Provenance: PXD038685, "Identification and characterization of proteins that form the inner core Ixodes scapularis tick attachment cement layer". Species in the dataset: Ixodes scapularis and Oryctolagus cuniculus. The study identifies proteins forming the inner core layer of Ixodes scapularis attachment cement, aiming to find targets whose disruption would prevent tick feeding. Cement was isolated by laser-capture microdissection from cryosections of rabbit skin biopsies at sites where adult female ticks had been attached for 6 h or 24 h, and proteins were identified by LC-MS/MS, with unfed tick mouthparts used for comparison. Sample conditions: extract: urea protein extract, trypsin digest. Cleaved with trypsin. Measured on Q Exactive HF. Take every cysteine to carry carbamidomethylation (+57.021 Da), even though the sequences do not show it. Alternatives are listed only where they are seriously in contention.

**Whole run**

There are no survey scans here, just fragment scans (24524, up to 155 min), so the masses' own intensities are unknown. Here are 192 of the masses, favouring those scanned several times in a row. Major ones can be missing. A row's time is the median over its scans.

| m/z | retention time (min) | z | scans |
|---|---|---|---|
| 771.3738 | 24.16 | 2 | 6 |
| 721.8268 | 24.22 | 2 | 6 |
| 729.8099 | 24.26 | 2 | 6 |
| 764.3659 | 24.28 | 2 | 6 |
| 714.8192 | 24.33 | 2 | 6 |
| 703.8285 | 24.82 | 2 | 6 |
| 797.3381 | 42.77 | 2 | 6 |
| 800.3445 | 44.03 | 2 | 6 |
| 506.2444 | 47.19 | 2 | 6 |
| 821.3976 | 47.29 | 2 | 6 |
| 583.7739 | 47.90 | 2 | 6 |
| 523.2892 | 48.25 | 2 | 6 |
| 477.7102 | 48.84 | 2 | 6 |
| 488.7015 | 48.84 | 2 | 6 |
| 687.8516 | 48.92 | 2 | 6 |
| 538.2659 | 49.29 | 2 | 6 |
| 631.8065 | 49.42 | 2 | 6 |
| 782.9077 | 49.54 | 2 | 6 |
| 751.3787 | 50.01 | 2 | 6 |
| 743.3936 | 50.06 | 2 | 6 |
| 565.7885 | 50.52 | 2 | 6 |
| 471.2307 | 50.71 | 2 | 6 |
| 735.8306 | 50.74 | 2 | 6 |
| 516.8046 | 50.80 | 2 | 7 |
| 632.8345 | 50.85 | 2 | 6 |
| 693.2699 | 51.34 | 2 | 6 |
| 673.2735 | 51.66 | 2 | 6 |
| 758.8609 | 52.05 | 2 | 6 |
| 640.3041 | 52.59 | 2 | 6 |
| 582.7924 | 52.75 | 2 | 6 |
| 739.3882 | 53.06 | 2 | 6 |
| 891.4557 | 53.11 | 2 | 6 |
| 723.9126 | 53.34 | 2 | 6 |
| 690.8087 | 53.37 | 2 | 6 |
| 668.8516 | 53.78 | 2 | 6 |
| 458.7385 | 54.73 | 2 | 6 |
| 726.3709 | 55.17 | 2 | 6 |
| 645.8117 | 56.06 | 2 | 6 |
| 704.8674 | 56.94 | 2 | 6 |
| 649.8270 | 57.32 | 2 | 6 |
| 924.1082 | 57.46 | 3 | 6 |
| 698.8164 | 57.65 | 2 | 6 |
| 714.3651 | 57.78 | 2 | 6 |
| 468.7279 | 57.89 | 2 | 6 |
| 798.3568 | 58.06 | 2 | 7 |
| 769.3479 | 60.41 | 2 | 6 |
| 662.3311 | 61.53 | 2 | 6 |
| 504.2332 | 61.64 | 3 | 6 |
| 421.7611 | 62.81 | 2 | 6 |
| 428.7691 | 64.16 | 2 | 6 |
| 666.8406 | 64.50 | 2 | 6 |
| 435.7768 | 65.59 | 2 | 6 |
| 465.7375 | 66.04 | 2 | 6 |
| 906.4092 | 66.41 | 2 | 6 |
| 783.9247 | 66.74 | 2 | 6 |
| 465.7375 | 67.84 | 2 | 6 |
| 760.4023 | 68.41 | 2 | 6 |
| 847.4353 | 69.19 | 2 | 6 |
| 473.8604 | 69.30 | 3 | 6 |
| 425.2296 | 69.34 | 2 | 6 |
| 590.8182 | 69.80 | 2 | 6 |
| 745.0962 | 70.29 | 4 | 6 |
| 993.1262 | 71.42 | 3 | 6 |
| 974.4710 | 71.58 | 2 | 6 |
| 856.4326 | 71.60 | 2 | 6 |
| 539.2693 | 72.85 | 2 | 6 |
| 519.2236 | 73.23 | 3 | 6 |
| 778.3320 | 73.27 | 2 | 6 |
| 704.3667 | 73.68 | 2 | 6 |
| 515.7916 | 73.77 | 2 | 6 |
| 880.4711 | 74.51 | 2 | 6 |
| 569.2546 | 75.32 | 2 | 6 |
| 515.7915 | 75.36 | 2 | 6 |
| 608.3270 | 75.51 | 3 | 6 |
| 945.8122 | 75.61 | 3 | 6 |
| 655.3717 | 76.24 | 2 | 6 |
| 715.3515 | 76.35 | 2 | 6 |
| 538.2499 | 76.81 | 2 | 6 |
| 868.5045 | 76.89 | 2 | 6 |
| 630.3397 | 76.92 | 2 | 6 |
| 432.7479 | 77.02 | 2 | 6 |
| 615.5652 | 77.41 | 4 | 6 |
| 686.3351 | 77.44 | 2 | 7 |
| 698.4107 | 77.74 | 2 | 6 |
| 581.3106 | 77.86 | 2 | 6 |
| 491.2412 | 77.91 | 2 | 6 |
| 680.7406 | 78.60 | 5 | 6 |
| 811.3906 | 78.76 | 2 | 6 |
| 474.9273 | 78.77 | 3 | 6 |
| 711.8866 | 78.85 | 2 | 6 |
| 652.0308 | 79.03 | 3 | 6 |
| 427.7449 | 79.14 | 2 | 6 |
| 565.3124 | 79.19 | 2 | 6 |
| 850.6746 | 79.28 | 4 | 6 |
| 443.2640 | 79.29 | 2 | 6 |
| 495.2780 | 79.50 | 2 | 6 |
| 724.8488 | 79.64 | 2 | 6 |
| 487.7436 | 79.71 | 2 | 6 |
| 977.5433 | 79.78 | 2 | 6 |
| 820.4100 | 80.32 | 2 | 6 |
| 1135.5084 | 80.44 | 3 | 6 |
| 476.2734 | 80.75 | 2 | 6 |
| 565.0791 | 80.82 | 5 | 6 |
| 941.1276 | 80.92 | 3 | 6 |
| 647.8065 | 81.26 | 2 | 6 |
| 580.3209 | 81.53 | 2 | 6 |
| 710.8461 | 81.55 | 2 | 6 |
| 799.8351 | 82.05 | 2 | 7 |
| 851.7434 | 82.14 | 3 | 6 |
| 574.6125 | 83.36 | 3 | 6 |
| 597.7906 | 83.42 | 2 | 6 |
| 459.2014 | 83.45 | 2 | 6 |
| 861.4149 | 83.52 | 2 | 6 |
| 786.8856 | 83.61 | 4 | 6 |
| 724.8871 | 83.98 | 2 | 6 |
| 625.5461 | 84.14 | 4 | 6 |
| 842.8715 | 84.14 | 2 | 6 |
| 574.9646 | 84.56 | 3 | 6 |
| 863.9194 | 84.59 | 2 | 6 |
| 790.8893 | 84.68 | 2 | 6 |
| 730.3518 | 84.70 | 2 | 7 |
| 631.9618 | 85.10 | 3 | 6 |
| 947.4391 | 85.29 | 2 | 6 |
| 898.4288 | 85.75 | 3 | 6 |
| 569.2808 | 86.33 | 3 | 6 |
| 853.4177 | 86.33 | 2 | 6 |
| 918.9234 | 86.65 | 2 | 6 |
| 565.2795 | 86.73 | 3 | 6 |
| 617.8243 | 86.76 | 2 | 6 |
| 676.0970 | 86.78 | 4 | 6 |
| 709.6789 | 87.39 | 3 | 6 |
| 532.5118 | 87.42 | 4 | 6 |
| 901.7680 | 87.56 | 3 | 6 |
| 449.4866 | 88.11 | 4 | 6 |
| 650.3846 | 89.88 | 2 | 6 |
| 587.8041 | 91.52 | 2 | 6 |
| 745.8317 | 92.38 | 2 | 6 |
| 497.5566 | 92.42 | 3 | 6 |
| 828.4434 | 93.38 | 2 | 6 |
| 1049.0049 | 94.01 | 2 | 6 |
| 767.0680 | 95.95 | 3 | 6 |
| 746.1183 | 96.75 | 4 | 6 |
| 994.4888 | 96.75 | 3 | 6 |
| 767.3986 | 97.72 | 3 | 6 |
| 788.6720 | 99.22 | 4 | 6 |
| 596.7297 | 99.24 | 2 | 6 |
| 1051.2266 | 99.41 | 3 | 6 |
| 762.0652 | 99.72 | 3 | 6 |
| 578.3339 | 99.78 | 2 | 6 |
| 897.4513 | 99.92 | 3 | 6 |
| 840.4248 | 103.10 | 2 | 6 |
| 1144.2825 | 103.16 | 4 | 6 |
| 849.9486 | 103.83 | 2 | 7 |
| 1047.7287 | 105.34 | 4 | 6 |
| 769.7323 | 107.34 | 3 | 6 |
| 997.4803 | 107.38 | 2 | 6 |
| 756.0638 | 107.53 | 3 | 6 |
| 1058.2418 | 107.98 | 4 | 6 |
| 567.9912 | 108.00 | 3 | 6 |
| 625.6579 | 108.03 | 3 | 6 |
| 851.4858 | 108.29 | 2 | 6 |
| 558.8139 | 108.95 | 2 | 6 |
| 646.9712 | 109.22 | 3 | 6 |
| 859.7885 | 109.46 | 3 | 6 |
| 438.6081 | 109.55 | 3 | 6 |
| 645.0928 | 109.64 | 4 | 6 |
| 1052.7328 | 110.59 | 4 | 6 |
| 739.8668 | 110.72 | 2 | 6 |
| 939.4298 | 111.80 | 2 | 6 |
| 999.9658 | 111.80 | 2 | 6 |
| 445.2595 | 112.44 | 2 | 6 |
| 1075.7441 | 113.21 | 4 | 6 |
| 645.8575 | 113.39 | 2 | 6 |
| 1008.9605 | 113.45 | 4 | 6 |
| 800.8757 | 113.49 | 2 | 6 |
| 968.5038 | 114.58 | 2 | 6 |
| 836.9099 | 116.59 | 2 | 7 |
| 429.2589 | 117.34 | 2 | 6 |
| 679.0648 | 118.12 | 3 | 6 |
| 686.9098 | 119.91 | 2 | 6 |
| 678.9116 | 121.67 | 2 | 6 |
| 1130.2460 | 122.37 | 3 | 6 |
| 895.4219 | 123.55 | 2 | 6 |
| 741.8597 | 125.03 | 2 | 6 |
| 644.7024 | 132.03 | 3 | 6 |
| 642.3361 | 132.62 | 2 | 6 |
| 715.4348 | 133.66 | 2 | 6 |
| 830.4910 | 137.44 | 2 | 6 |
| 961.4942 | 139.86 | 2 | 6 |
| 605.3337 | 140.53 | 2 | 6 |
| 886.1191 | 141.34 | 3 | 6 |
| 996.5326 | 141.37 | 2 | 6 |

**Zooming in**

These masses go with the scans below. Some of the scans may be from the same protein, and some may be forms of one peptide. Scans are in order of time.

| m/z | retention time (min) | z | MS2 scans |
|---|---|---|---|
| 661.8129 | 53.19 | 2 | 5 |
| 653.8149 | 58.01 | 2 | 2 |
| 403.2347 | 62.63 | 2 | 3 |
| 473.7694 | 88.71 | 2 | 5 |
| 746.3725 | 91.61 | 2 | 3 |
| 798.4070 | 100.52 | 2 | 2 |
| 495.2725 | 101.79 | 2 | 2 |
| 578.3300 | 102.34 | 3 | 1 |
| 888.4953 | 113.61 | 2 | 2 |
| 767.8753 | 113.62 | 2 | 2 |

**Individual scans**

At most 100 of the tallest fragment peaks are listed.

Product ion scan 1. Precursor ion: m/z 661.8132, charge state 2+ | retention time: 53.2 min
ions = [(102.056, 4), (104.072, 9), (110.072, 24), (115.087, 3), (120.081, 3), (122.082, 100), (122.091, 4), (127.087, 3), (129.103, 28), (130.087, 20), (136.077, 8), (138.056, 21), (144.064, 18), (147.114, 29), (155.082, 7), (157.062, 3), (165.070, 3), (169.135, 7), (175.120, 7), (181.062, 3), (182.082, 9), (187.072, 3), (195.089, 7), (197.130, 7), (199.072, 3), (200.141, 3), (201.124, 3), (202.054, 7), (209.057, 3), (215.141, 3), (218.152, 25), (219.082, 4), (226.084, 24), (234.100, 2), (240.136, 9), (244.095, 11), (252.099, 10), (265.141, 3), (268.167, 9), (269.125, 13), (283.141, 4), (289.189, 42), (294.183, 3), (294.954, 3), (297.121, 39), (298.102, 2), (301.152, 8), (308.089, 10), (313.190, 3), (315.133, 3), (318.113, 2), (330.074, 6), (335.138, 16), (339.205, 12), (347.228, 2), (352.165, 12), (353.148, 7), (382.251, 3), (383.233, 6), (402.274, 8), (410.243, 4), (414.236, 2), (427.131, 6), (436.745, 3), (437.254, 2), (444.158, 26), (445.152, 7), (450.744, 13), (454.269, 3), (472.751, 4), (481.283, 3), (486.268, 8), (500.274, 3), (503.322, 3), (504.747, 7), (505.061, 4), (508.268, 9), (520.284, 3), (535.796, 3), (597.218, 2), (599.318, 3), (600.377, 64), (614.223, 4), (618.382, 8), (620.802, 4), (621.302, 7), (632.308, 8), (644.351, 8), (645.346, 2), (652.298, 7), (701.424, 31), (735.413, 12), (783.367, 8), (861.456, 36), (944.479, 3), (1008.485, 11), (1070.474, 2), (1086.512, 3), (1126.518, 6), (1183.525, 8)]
Possible identities:
- ENAICTPTM[+15.9949]AAK, 90%
Matched peaks:
ion	m/z
y3	289.19
b3-H2O	297.12
y1	147.11
y1-H2O	129.10
y2	218.15
b2-H2O	226.08
y1-NH3	130.09
b2	244.10
y9	1008.49
y9(2+)	504.75
a1	102.06
y9-CH4SO(2+)	472.75
y2-H2O	200.14
b3	315.13
y2-NH3	201.12
b3-NH3	298.10

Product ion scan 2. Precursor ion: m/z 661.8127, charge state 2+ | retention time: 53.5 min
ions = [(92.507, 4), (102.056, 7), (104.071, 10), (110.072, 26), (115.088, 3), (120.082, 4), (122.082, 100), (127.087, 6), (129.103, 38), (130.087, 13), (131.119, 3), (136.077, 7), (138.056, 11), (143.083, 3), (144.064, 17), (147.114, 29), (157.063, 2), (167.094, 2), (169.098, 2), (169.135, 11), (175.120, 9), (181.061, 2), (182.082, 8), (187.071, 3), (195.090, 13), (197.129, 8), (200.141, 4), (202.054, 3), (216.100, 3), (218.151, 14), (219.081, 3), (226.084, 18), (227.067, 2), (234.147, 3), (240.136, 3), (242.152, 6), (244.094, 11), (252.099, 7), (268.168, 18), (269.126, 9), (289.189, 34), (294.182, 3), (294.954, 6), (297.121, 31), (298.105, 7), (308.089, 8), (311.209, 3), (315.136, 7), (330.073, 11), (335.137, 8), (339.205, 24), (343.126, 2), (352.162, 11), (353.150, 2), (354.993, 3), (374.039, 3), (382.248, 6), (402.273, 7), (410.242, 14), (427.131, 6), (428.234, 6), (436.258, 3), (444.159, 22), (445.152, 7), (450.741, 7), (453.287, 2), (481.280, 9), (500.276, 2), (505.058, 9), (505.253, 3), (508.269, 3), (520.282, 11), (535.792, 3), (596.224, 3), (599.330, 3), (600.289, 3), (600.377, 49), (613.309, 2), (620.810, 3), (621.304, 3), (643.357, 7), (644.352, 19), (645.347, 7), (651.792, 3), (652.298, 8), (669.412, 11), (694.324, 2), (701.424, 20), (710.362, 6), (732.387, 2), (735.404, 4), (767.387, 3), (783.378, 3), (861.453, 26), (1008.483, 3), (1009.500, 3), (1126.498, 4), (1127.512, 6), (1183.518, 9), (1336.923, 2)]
The same precursor as scan 1 and at about the same time. Shared peaks include scan 1's b2, b3, y1, y2, y3 and y9.
Possible identities:
- ENAICTPTM[+15.9949]AAK, 90%
Matched peaks:
ion	m/z
y1-H2O	129.10
y3	289.19
b3-H2O	297.12
y1	147.11
b2-H2O	226.08
y2	218.15
y1-NH3	130.09
b2	244.09
b3-NH3	298.11
b3	315.14
a1	102.06
y2-H2O	200.14
y9	1008.48
a2	216.10
b2-NH3	227.07

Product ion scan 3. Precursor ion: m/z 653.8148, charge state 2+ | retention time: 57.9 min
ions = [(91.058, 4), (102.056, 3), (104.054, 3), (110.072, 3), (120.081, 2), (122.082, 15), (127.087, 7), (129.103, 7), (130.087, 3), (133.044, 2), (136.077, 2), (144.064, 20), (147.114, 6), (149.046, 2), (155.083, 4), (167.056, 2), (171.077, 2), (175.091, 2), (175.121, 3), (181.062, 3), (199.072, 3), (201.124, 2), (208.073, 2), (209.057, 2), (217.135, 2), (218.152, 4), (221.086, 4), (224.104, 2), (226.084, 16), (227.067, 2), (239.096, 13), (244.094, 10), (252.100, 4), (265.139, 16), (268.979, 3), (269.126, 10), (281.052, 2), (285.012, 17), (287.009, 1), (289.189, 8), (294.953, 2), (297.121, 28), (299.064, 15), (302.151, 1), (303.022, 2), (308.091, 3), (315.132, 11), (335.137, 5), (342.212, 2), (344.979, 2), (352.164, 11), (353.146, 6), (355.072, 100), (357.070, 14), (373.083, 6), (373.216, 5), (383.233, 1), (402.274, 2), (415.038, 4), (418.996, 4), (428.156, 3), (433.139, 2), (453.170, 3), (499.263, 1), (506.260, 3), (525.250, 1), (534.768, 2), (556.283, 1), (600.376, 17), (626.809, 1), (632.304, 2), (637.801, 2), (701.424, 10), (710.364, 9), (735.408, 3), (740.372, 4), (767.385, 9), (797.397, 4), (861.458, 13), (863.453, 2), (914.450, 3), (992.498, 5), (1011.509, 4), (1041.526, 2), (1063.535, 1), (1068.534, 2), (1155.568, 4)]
Relative to scan 2, the neutral mass is about 16.00 Da lighter. Shared peaks include scan 2's b2, b3, y1, y2 and y3. Moved by the same mass: scan 2's y9 to 992.50.
Possible identities:
- ENAICTPTMAAK, 90%
Matched peaks:
ion	m/z
b3-H2O	297.12
b2-H2O	226.08
b3	315.13
b2	244.09
y3	289.19
y1-H2O	129.10
y1	147.11
y9	992.50
y2	218.15
imm M	104.05
a1	102.06
y1-NH3	130.09
imm C(cam)	133.04
y2-NH3	201.12
b2-NH3	227.07
y10	1063.54

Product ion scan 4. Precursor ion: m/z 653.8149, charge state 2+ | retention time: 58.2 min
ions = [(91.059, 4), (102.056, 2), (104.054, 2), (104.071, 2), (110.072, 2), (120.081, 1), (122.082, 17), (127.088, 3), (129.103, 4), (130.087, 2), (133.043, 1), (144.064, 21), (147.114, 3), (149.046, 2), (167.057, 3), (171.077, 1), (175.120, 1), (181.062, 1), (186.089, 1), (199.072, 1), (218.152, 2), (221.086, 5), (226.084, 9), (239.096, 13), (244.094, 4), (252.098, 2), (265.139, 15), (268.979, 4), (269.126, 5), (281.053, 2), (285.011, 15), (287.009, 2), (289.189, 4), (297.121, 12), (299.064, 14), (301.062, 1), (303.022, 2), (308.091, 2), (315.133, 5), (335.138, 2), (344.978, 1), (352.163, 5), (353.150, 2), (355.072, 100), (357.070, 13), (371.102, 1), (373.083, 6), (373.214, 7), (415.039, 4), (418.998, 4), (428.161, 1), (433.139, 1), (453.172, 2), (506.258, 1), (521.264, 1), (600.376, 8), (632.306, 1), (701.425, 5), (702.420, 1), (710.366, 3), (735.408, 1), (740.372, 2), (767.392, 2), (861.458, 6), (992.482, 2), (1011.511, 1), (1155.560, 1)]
The same precursor as scan 3 and at about the same time. The peaks in common include that scan's b2, b3, y1, y2 and y3.
Possible identities:
- ENAICTPTMAAK, 90%
Matched peaks:
ion	m/z
b3-H2O	297.12
b2-H2O	226.08
b3	315.13
y1-H2O	129.10
b2	244.09
y3	289.19
y1	147.11
a1	102.06
y1-NH3	130.09
imm M	104.05
y2	218.15
imm C(cam)	133.04

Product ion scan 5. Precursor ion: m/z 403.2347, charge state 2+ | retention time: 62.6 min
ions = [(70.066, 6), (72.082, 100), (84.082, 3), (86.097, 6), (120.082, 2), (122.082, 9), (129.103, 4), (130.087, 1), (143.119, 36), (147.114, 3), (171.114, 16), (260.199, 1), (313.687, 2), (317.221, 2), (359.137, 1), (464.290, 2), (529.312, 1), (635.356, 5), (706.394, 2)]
Possible identities:
- VAGNFGLK, 99%
Matched peaks:
ion	m/z
imm V	72.08
a2	143.12
b2	171.11
imm L/I	86.10
y6	635.36
y1-H2O	129.10
y1	147.11
imm K-NH3	84.08
y7	706.39
y3	317.22
y4	464.29
imm F	120.08
y1-NH3	130.09
y2	260.20

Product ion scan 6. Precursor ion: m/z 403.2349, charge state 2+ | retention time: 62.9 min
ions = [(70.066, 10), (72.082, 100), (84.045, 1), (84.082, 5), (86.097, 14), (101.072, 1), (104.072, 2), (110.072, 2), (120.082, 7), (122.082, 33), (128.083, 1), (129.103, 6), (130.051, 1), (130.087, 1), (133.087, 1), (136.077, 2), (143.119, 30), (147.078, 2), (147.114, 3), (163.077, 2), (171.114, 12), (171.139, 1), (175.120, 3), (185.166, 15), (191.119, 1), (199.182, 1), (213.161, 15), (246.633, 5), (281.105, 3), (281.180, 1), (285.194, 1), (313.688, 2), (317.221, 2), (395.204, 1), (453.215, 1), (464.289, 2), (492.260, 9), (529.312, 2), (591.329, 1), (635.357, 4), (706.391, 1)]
Same precursor as scan 5 and at about the same time. Recurring here: that scan's b2, y1, y3, y4, y6 and y7.
Possible identities:
- VAGNFGLK, 99%
Matched peaks:
ion	m/z
imm V	72.08
a2	143.12
imm L/I	86.10
b2	171.11
imm F	120.08
y1-H2O	129.10
imm K-NH3	84.08
y6	635.36
y1	147.11
y4	464.29
y3	317.22
y1-NH3	130.09
y7	706.39

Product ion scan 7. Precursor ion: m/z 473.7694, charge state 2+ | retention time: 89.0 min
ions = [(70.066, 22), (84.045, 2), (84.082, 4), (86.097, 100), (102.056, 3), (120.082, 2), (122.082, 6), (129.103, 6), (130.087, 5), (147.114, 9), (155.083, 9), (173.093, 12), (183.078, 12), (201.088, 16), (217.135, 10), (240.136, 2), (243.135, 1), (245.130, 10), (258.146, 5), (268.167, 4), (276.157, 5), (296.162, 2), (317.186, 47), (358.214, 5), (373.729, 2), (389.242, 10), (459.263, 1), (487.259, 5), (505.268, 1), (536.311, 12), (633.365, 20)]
Possible identities:
- EALPFLEK, 99%
Matched peaks:
ion	m/z
imm L/I	86.10
y5(2+)	317.19
imm P	70.07
y5	633.37
b2	201.09
a2	173.09
b2-H2O	183.08
y4	536.31
internal-PF	245.13
internal-PF-CO	217.14
y3	389.24
y1	147.11
y1-H2O	129.10
y2-H2O	258.15
internal-PFLE	487.26
y2	276.16
y1-NH3	130.09
internal-LPF	358.21
imm K-NH3	84.08
a1	102.06
imm E-H2O	84.05
b3-H2O	296.16
imm F	120.08
y6(2+)	373.73
internal-LE	243.14

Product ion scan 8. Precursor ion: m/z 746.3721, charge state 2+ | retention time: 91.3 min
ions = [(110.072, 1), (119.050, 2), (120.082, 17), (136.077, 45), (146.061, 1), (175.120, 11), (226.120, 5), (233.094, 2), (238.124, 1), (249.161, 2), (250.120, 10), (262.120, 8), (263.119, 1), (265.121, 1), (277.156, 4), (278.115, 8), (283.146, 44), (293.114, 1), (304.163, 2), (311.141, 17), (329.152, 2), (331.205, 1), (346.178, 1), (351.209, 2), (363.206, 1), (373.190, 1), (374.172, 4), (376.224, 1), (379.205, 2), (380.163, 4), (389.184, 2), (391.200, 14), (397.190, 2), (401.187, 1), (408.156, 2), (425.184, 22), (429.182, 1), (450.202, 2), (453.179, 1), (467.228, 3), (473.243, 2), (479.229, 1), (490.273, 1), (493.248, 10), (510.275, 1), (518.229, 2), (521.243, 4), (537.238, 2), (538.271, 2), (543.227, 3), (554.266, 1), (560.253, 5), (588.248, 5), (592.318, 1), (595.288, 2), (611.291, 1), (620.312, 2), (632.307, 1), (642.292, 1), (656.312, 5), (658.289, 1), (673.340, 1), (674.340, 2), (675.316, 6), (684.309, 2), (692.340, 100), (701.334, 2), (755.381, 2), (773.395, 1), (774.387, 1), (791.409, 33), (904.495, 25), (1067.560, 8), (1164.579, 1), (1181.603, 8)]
Possible identities:
- YFNYLVPQYER, 99%
Matched peaks:
ion	m/z
y5	692.34
imm Y	136.08
a2	283.15
y6	791.41
y7	904.50
b3	425.18
b2	311.14
imm F	120.08
internal-NYL	391.20
y1	175.12
internal-NY-CO	250.12
internal-FN	262.12
y9	1181.60
internal-NY	278.12
y8	1067.56
y5-NH3	675.32
a4	560.25
b4	588.25
internal-PQ	226.12
internal-YL	277.16
y3	467.23
b3-NH3	408.16
internal-YL-CO	249.16
internal-FNYL	538.27
b5	701.33
internal-PQYE	518.23
internal-PQY	389.18
b5-NH3	684.31
a3	397.19
y3-NH3	450.20
y4	595.29
y2	304.16
a5	673.34
y6-NH3	774.39
y9-NH3	1164.58
internal-YLV	376.22
internal-YE	293.11
internal-YE-CO	265.12
y6-H2O	773.40

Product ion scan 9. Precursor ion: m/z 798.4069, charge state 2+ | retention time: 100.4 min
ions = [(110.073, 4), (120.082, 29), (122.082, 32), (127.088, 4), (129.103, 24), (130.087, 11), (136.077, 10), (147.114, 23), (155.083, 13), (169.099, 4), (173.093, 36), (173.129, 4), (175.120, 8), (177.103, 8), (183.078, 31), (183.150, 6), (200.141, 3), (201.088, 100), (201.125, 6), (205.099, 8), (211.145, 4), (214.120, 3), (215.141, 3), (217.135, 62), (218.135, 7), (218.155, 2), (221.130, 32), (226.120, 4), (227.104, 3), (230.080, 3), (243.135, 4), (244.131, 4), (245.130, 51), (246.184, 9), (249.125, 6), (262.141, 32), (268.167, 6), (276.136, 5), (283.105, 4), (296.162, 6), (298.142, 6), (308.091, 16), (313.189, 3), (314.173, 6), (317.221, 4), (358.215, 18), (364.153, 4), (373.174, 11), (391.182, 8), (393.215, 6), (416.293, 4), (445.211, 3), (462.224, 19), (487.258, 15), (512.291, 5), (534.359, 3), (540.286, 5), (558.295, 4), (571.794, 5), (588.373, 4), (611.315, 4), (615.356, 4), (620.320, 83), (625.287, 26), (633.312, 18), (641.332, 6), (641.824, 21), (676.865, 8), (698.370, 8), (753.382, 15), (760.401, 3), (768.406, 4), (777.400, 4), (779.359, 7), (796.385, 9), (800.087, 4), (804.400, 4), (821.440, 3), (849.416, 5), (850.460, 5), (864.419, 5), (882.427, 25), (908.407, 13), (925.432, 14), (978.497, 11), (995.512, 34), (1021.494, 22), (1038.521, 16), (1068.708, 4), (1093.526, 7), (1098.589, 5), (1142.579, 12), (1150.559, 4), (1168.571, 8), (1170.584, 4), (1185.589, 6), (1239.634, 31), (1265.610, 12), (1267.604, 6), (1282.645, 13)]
Relative to scan 7, this peptide measures about 649.27 Da heavier. The peaks in common include that scan's b2 and y1. Shifted by that mass, divided by the ion's charge: that scan's y2 to 925.43 (y7 here), y3 to 1038.52 (y8 here), y4 to 1185.59 (y9 here), y5 to 1282.65 (y10 here), y5(2+) to 641.82 (y10(2+) here).
Possible identities:
- EALPFLEK[+43.0058]YAEDK, 85%
Matched peaks:
ion	m/z
b2	201.09
internal-PF-CO	217.14
internal-PF	245.13
a2	173.09
y2	262.14
b2-H2O	183.08
imm F	120.08
y5	625.29
y1-H2O	129.10
y1	147.11
y8-NH3	1021.49
y10(2+)	641.82
y4	462.22
internal-LPF	358.22
y10-NH3(2+)	633.31
y8	1038.52
internal-PFLE	487.26
y7	925.43
y7-NH3	908.41
y10	1282.65
y10-NH3	1265.61
y1-NH3	130.09
y3-H2O	373.17
imm Y	136.08
y6	796.39
y11(2+)	698.37
y9-NH3	1168.57
y3	391.18
y6-NH3	779.36
b4-H2O	393.22
b3	314.17
b3-H2O	296.16
y9	1185.59
internal-LP-CO	183.15
b5-H2O	540.29
internal-LP	211.15
internal-LE	243.14
b5	558.30
internal-YAE	364.15
y2-H2O	244.13
internal-LE-CO	215.14

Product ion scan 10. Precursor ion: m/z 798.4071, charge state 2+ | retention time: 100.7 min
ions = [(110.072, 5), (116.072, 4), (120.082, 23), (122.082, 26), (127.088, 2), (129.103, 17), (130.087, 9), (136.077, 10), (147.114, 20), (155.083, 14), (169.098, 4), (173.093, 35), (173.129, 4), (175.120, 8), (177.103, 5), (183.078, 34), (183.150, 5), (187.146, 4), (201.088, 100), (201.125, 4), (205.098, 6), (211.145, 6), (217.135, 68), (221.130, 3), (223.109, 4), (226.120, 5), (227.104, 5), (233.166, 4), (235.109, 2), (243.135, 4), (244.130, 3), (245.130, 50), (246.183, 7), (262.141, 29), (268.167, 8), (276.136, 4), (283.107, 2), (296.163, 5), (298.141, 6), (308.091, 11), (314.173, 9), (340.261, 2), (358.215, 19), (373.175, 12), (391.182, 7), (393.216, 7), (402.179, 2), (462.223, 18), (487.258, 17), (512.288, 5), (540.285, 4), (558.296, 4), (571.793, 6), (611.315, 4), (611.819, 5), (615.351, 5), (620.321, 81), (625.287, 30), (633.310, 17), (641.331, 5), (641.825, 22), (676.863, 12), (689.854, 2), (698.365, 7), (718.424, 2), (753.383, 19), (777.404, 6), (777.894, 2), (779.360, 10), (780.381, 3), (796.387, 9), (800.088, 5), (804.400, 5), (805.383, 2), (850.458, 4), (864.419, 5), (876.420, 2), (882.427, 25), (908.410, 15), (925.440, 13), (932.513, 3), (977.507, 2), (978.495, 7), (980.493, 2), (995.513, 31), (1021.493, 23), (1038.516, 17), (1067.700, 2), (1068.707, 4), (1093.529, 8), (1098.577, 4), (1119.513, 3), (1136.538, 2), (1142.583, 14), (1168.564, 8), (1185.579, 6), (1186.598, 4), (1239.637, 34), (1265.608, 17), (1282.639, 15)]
The same precursor as scan 9 and at about the same time. The peaks in common include that scan's y5, y6, y7, y8, y9, y10, y10(2+) and y11(2+).
Possible identities:
- EALPFLEK[+43.0058]YAEDK, 80%
Matched peaks:
ion	m/z
b2	201.09
internal-PF-CO	217.14
internal-PF	245.13
a2	173.09
b2-H2O	183.08
y5	625.29
y2	262.14
y8-NH3	1021.49
imm F	120.08
y10(2+)	641.83
y1	147.11
internal-LPF	358.22
y4	462.22
y8	1038.52
y1-H2O	129.10
internal-PFLE	487.26
y10-NH3(2+)	633.31
y10-NH3	1265.61
y7-NH3	908.41
y10	1282.64
y7	925.44
y3-H2O	373.18
imm Y	136.08
y6-NH3	779.36
y6	796.39
b3	314.17
y1-NH3	130.09
y9-NH3	1168.56
y3	391.18
y11(2+)	698.37
b4-H2O	393.22
internal-LP	211.15
y9	1185.58
b3-H2O	296.16
internal-LP-CO	183.15
b5	558.30
internal-LE	243.14
b5-H2O	540.29
y2-H2O	244.13
internal-YA	235.11
y11-NH3(2+)	689.85

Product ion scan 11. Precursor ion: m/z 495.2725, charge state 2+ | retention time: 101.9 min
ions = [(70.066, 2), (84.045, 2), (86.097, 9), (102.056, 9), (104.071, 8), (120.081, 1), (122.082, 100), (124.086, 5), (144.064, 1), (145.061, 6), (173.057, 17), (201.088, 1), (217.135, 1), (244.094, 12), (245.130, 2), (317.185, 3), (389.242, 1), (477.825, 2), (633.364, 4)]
Compared with scan 7, the neutral mass is about 43.01 Da heavier. Shared peaks include scan 7's y3, y5 and y5(2+). Moved by the same mass: scan 7's b2 to 244.09.
Possible identities:
- [+43.0058]-EALPFLEK, 90%
Matched peaks:
ion	m/z
b1	173.06
b2	244.09
imm L/I	86.10
imm E	102.06
a1	145.06
y5	633.36
y5(2+)	317.19
imm E-H2O	84.05
imm P	70.07
y3	389.24
imm F	120.08

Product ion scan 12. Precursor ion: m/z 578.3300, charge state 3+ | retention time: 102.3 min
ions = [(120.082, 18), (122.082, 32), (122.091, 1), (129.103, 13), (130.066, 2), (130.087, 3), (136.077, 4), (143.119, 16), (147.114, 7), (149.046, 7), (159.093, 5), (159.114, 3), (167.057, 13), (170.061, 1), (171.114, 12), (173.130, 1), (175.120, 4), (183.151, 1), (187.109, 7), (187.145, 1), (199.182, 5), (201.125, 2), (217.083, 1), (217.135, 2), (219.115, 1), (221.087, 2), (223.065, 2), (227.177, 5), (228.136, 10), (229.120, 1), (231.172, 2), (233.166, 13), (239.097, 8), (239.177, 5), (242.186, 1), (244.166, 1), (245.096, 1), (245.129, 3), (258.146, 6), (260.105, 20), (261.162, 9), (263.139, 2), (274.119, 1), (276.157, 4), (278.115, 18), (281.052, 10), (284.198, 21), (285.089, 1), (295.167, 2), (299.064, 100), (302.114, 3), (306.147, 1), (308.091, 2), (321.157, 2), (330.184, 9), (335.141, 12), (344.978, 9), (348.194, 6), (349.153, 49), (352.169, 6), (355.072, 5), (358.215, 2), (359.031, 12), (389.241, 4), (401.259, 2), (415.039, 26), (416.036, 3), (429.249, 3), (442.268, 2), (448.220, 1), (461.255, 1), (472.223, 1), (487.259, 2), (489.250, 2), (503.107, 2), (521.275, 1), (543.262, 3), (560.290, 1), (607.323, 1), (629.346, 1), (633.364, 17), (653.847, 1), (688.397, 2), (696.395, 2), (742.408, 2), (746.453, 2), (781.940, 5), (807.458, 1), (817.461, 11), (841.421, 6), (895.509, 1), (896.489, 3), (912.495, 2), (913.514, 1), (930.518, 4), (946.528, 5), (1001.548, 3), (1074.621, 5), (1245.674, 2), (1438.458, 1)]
Relative to scan 7, this peptide measures about 786.44 Da heavier. Shared peaks include that scan's y1, y2, y3 and y5.
Possible identities:
- VAGNFGLKEALPFLEK, 99%
Matched peaks:
ion	m/z
imm F	120.08
y5	633.36
a2	143.12
y1-H2O	129.10
b2	171.11
y15(2+)	817.46
b3	228.14
y1	147.11
y2-H2O	258.15
y8	946.53
y14(2+)	781.94
y9	1074.62
y3	389.24
y2	276.16
y1-NH3	130.09
internal-ALPF	429.25
internal-LKEA	442.27
y2-NH3(2+)	130.07
internal-LPF	358.22
y12(2+)	696.40
b5	489.25
internal-PFLE	487.26
y6	746.45
b5-NH3	472.22
a5	461.26

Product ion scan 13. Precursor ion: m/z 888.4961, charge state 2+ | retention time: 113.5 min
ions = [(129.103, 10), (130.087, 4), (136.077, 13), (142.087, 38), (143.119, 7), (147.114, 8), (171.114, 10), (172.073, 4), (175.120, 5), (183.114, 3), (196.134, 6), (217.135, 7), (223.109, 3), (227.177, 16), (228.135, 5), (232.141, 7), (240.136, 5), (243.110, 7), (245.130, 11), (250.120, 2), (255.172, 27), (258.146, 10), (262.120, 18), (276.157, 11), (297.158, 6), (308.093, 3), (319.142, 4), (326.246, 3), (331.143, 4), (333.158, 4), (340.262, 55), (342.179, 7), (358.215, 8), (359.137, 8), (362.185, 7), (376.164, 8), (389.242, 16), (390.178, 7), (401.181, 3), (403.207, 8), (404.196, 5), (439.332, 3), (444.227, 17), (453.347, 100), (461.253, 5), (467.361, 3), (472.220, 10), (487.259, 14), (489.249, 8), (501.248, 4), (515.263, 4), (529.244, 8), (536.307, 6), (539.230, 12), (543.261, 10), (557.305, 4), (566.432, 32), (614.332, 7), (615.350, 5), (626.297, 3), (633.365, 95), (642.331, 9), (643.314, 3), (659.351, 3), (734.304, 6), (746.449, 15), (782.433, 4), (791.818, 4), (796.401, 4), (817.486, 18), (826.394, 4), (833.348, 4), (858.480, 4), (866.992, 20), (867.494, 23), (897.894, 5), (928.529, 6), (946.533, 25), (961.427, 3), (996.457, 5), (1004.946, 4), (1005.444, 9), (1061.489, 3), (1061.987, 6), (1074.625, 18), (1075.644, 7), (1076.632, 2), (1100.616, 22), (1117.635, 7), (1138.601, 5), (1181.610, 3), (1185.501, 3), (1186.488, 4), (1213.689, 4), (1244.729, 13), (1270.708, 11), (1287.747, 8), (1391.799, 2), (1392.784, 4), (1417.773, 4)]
Relative to scan 12, the neutral mass is about 43.01 Da heavier. The peaks in common include that scan's b3, b5, y1, y2, y3, y5, y6 and y8. Shifted by that mass: that scan's y9 to 1117.64.
Possible identities:
- VAGNFGLK[+43.0058]EALPFLEK, 90%
Matched peaks:
ion	m/z
y5	633.37
y8	946.53
y7	817.49
y3	389.24
y6	746.45
internal-PFLE	487.26
y11-NH3	1270.71
y2	276.16
y1-H2O	129.10
b2	171.11
b5-NH3	472.22
y2-H2O	258.15
b7-NH3	642.33
b6-NH3	529.24
b5	489.25
internal-LPF	358.22
y1	147.11
y11	1287.75
internal-GNFG	376.16
y9	1117.64
internal-AGN	243.11
a2	143.12
b4	342.18
internal-AGNF	390.18
y4	536.31
y5-H2O	615.35
a5	461.25
b3	228.14
internal-GNF	319.14
y10-NH3	1213.69
y1-NH3	130.09
y12-NH3	1417.77
b7	659.35

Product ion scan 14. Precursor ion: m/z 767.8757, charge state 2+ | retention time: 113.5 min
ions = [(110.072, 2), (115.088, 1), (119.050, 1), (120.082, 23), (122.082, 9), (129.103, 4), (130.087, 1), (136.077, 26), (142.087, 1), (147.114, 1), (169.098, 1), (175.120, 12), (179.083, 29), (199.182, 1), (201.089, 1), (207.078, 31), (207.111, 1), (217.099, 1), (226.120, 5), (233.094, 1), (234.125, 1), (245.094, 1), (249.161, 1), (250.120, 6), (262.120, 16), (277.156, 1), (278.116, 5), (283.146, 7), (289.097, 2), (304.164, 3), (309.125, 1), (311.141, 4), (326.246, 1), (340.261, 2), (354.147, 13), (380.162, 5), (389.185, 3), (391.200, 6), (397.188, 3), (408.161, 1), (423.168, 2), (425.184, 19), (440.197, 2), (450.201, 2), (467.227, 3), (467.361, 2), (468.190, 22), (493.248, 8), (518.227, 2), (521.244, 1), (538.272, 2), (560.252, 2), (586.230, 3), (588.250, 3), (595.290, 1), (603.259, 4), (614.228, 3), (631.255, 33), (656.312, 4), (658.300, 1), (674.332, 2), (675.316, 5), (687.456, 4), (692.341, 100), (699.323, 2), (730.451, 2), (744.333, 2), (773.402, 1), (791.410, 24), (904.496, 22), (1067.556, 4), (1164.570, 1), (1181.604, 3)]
Against scan 8, the neutral mass is about 43.01 Da heavier. Shared peaks include scan 8's y2, y3, y4, y5, y6, y7, y8 and y9. Moved by the same mass: that scan's b2 to 354.15, b3 to 468.19, b4 to 631.26, b5 to 744.33.
Possible identities:
- [+43.0058]-YFNYLVPQYER, 90%
Matched peaks:
ion	m/z
y5	692.34
b4	631.26
b1	207.08
a1	179.08
imm Y	136.08
y6	791.41
imm F	120.08
y7	904.50
b3	468.19
internal-FNY	425.18
internal-FN	262.12
b2	354.15
y1	175.12
internal-NYL	391.20
internal-NY-CO	250.12
internal-PQ	226.12
y5-NH3	675.32
internal-NY	278.12
a4	603.26
y8	1067.56
y9	1181.60
y3	467.23
y2	304.16
internal-PQY	389.19
b4-NH3	614.23
b5	744.33
internal-PQYE	518.23
y5-H2O	674.33
internal-FNYL	538.27
a3	440.20
y3-NH3	450.20
internal-FN-CO	234.13
y4	595.29
internal-YL	277.16
y6-H2O	773.40
y9-NH3	1164.57
internal-YL-CO	249.16

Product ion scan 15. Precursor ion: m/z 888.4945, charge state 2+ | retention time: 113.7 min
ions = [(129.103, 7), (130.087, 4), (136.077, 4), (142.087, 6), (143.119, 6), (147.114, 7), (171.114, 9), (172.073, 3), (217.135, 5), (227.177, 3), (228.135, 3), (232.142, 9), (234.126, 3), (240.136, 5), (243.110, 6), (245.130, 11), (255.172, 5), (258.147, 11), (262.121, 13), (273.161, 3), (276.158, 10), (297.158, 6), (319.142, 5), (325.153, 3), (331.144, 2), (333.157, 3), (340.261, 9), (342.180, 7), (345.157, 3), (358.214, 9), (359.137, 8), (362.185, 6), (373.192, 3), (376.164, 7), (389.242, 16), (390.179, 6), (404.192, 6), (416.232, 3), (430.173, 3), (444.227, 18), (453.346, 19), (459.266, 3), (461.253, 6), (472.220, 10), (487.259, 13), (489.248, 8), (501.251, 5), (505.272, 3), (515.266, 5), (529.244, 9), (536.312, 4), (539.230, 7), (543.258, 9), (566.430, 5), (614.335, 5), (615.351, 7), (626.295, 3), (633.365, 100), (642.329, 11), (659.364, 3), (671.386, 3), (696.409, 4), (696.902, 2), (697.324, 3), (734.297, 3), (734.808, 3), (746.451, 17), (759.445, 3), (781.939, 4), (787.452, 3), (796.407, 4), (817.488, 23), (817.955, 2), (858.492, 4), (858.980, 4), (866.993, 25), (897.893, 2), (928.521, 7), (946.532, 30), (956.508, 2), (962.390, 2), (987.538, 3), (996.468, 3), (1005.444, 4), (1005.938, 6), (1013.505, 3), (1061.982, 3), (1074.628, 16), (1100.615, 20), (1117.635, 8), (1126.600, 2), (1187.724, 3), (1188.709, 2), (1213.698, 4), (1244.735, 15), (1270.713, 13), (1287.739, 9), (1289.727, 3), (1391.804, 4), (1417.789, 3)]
Same precursor as scan 13 and at about the same time. Recurring here: that scan's y3, y4, y5, y6, y7, y8, y9 and y11.
Possible identities:
- VAGNFGLK[+43.0058]EALPFLEK, 90%
Matched peaks:
ion	m/z
y5	633.37
y8	946.53
y7	817.49
y9-NH3	1100.62
y6	746.45
y3	389.24
internal-PFLE	487.26
internal-NF	262.12
y11-NH3	1270.71
b7-NH3	642.33
internal-PF	245.13
y2-H2O	258.15
y2	276.16
b5-NH3	472.22
internal-LPF	358.21
b2	171.11
b6-NH3	529.24
y11	1287.74
b5	489.25
y9	1117.64
internal-GNFG	376.16
b4	342.18
y1-H2O	129.10
y5-H2O	615.35
y1	147.11
y8-H2O	928.52
internal-AGNF	390.18
internal-AGN	243.11
a2	143.12
a5	461.25
internal-PF-CO	217.14
internal-GNF	319.14
y1-NH3	130.09
y4	536.31
y10-NH3	1213.70
internal-GN	172.07
b10-NH3	1013.51
y12-NH3	1417.79
b3	228.14
internal-NF-CO	234.13
b4-NH3	325.15
b11-NH3	1126.60

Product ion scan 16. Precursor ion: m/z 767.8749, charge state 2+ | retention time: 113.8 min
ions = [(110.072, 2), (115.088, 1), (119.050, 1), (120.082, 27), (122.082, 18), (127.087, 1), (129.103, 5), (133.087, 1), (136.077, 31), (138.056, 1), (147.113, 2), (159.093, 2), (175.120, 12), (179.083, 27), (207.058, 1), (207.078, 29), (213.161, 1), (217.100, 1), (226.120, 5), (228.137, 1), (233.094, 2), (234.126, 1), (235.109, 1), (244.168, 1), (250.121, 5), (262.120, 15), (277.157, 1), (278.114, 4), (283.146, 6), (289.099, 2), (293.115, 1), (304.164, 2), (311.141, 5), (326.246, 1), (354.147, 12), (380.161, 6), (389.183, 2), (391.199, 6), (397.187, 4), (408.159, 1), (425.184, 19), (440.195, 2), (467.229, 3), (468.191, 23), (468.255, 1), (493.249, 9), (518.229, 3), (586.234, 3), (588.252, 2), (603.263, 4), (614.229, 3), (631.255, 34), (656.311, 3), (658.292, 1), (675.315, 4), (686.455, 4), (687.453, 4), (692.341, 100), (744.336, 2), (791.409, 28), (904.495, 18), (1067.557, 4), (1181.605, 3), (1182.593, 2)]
The same precursor as scan 14 and at about the same time. The peaks in common include that scan's y1, y2, y3, y5, y6, y7, y8 and y9.
Possible identities:
- [+43.0058]-YFNYLVPQYER, 90%
Matched peaks:
ion	m/z
y5	692.34
b4	631.26
imm Y	136.08
b1	207.08
y6	791.41
a1	179.08
imm F	120.08
b3	468.19
internal-FNY	425.18
y7	904.50
internal-FN	262.12
b2	354.15
y1	175.12
internal-NYL	391.20
internal-NY-CO	250.12
internal-PQ	226.12
y5-NH3	675.32
internal-NY	278.11
y8	1067.56
a4	603.26
y3	467.23
y9	1181.61
b4-NH3	614.23
internal-PQYE	518.23
b5	744.34
y2	304.16
a3	440.20
internal-PQY	389.18
internal-YE	293.12
internal-YL	277.16
internal-FN-CO	234.13
internal-LV	213.16

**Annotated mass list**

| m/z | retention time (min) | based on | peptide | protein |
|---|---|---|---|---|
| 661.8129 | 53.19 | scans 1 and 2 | ENAICTPTM[+15.9949]AAK | Putative vitellogenin-1 (A0A4D5RGV6) |
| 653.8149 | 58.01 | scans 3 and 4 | ENAICTPTMAAK | Putative vitellogenin-1 (A0A4D5RGV6) |
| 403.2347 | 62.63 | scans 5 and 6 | VAGNFGLK | Putative vitellogenin-1 (A0A4D5RGV6) |
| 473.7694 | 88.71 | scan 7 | EALPFLEK | Putative vitellogenin-1 (A0A4D5RGV6) |
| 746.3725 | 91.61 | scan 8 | YFNYLVPQYER | Putative vitellogenin-1 (A0A4D5RGV6) |
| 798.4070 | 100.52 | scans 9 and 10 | EALPFLEK[+43.0058]YAEDK | Putative vitellogenin-1 (A0A4D5RGV6) |
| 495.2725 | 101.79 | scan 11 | [+43.0058]-EALPFLEK | Putative vitellogenin-1 (A0A4D5RGV6) |
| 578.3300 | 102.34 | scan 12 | VAGNFGLKEALPFLEK | Putative vitellogenin-1 (A0A4D5RGV6) |
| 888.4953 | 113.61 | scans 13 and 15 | VAGNFGLK[+43.0058]EALPFLEK | Putative vitellogenin-1 (A0A4D5RGV6) |
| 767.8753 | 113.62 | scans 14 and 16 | [+43.0058]-YFNYLVPQYER | Putative vitellogenin-1 (A0A4D5RGV6) |

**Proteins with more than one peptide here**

- Scans 1, 2, 3, 4, 5, 6, 7, 8, 9, 11, 12, 13, 14, 15 and 16: 6 peptides of Putative vitellogenin-1 (A0A4D5RGV6). These scans cover residues 510-532 and 545-565 of its 1693 residues. Scan 10 may belong here too.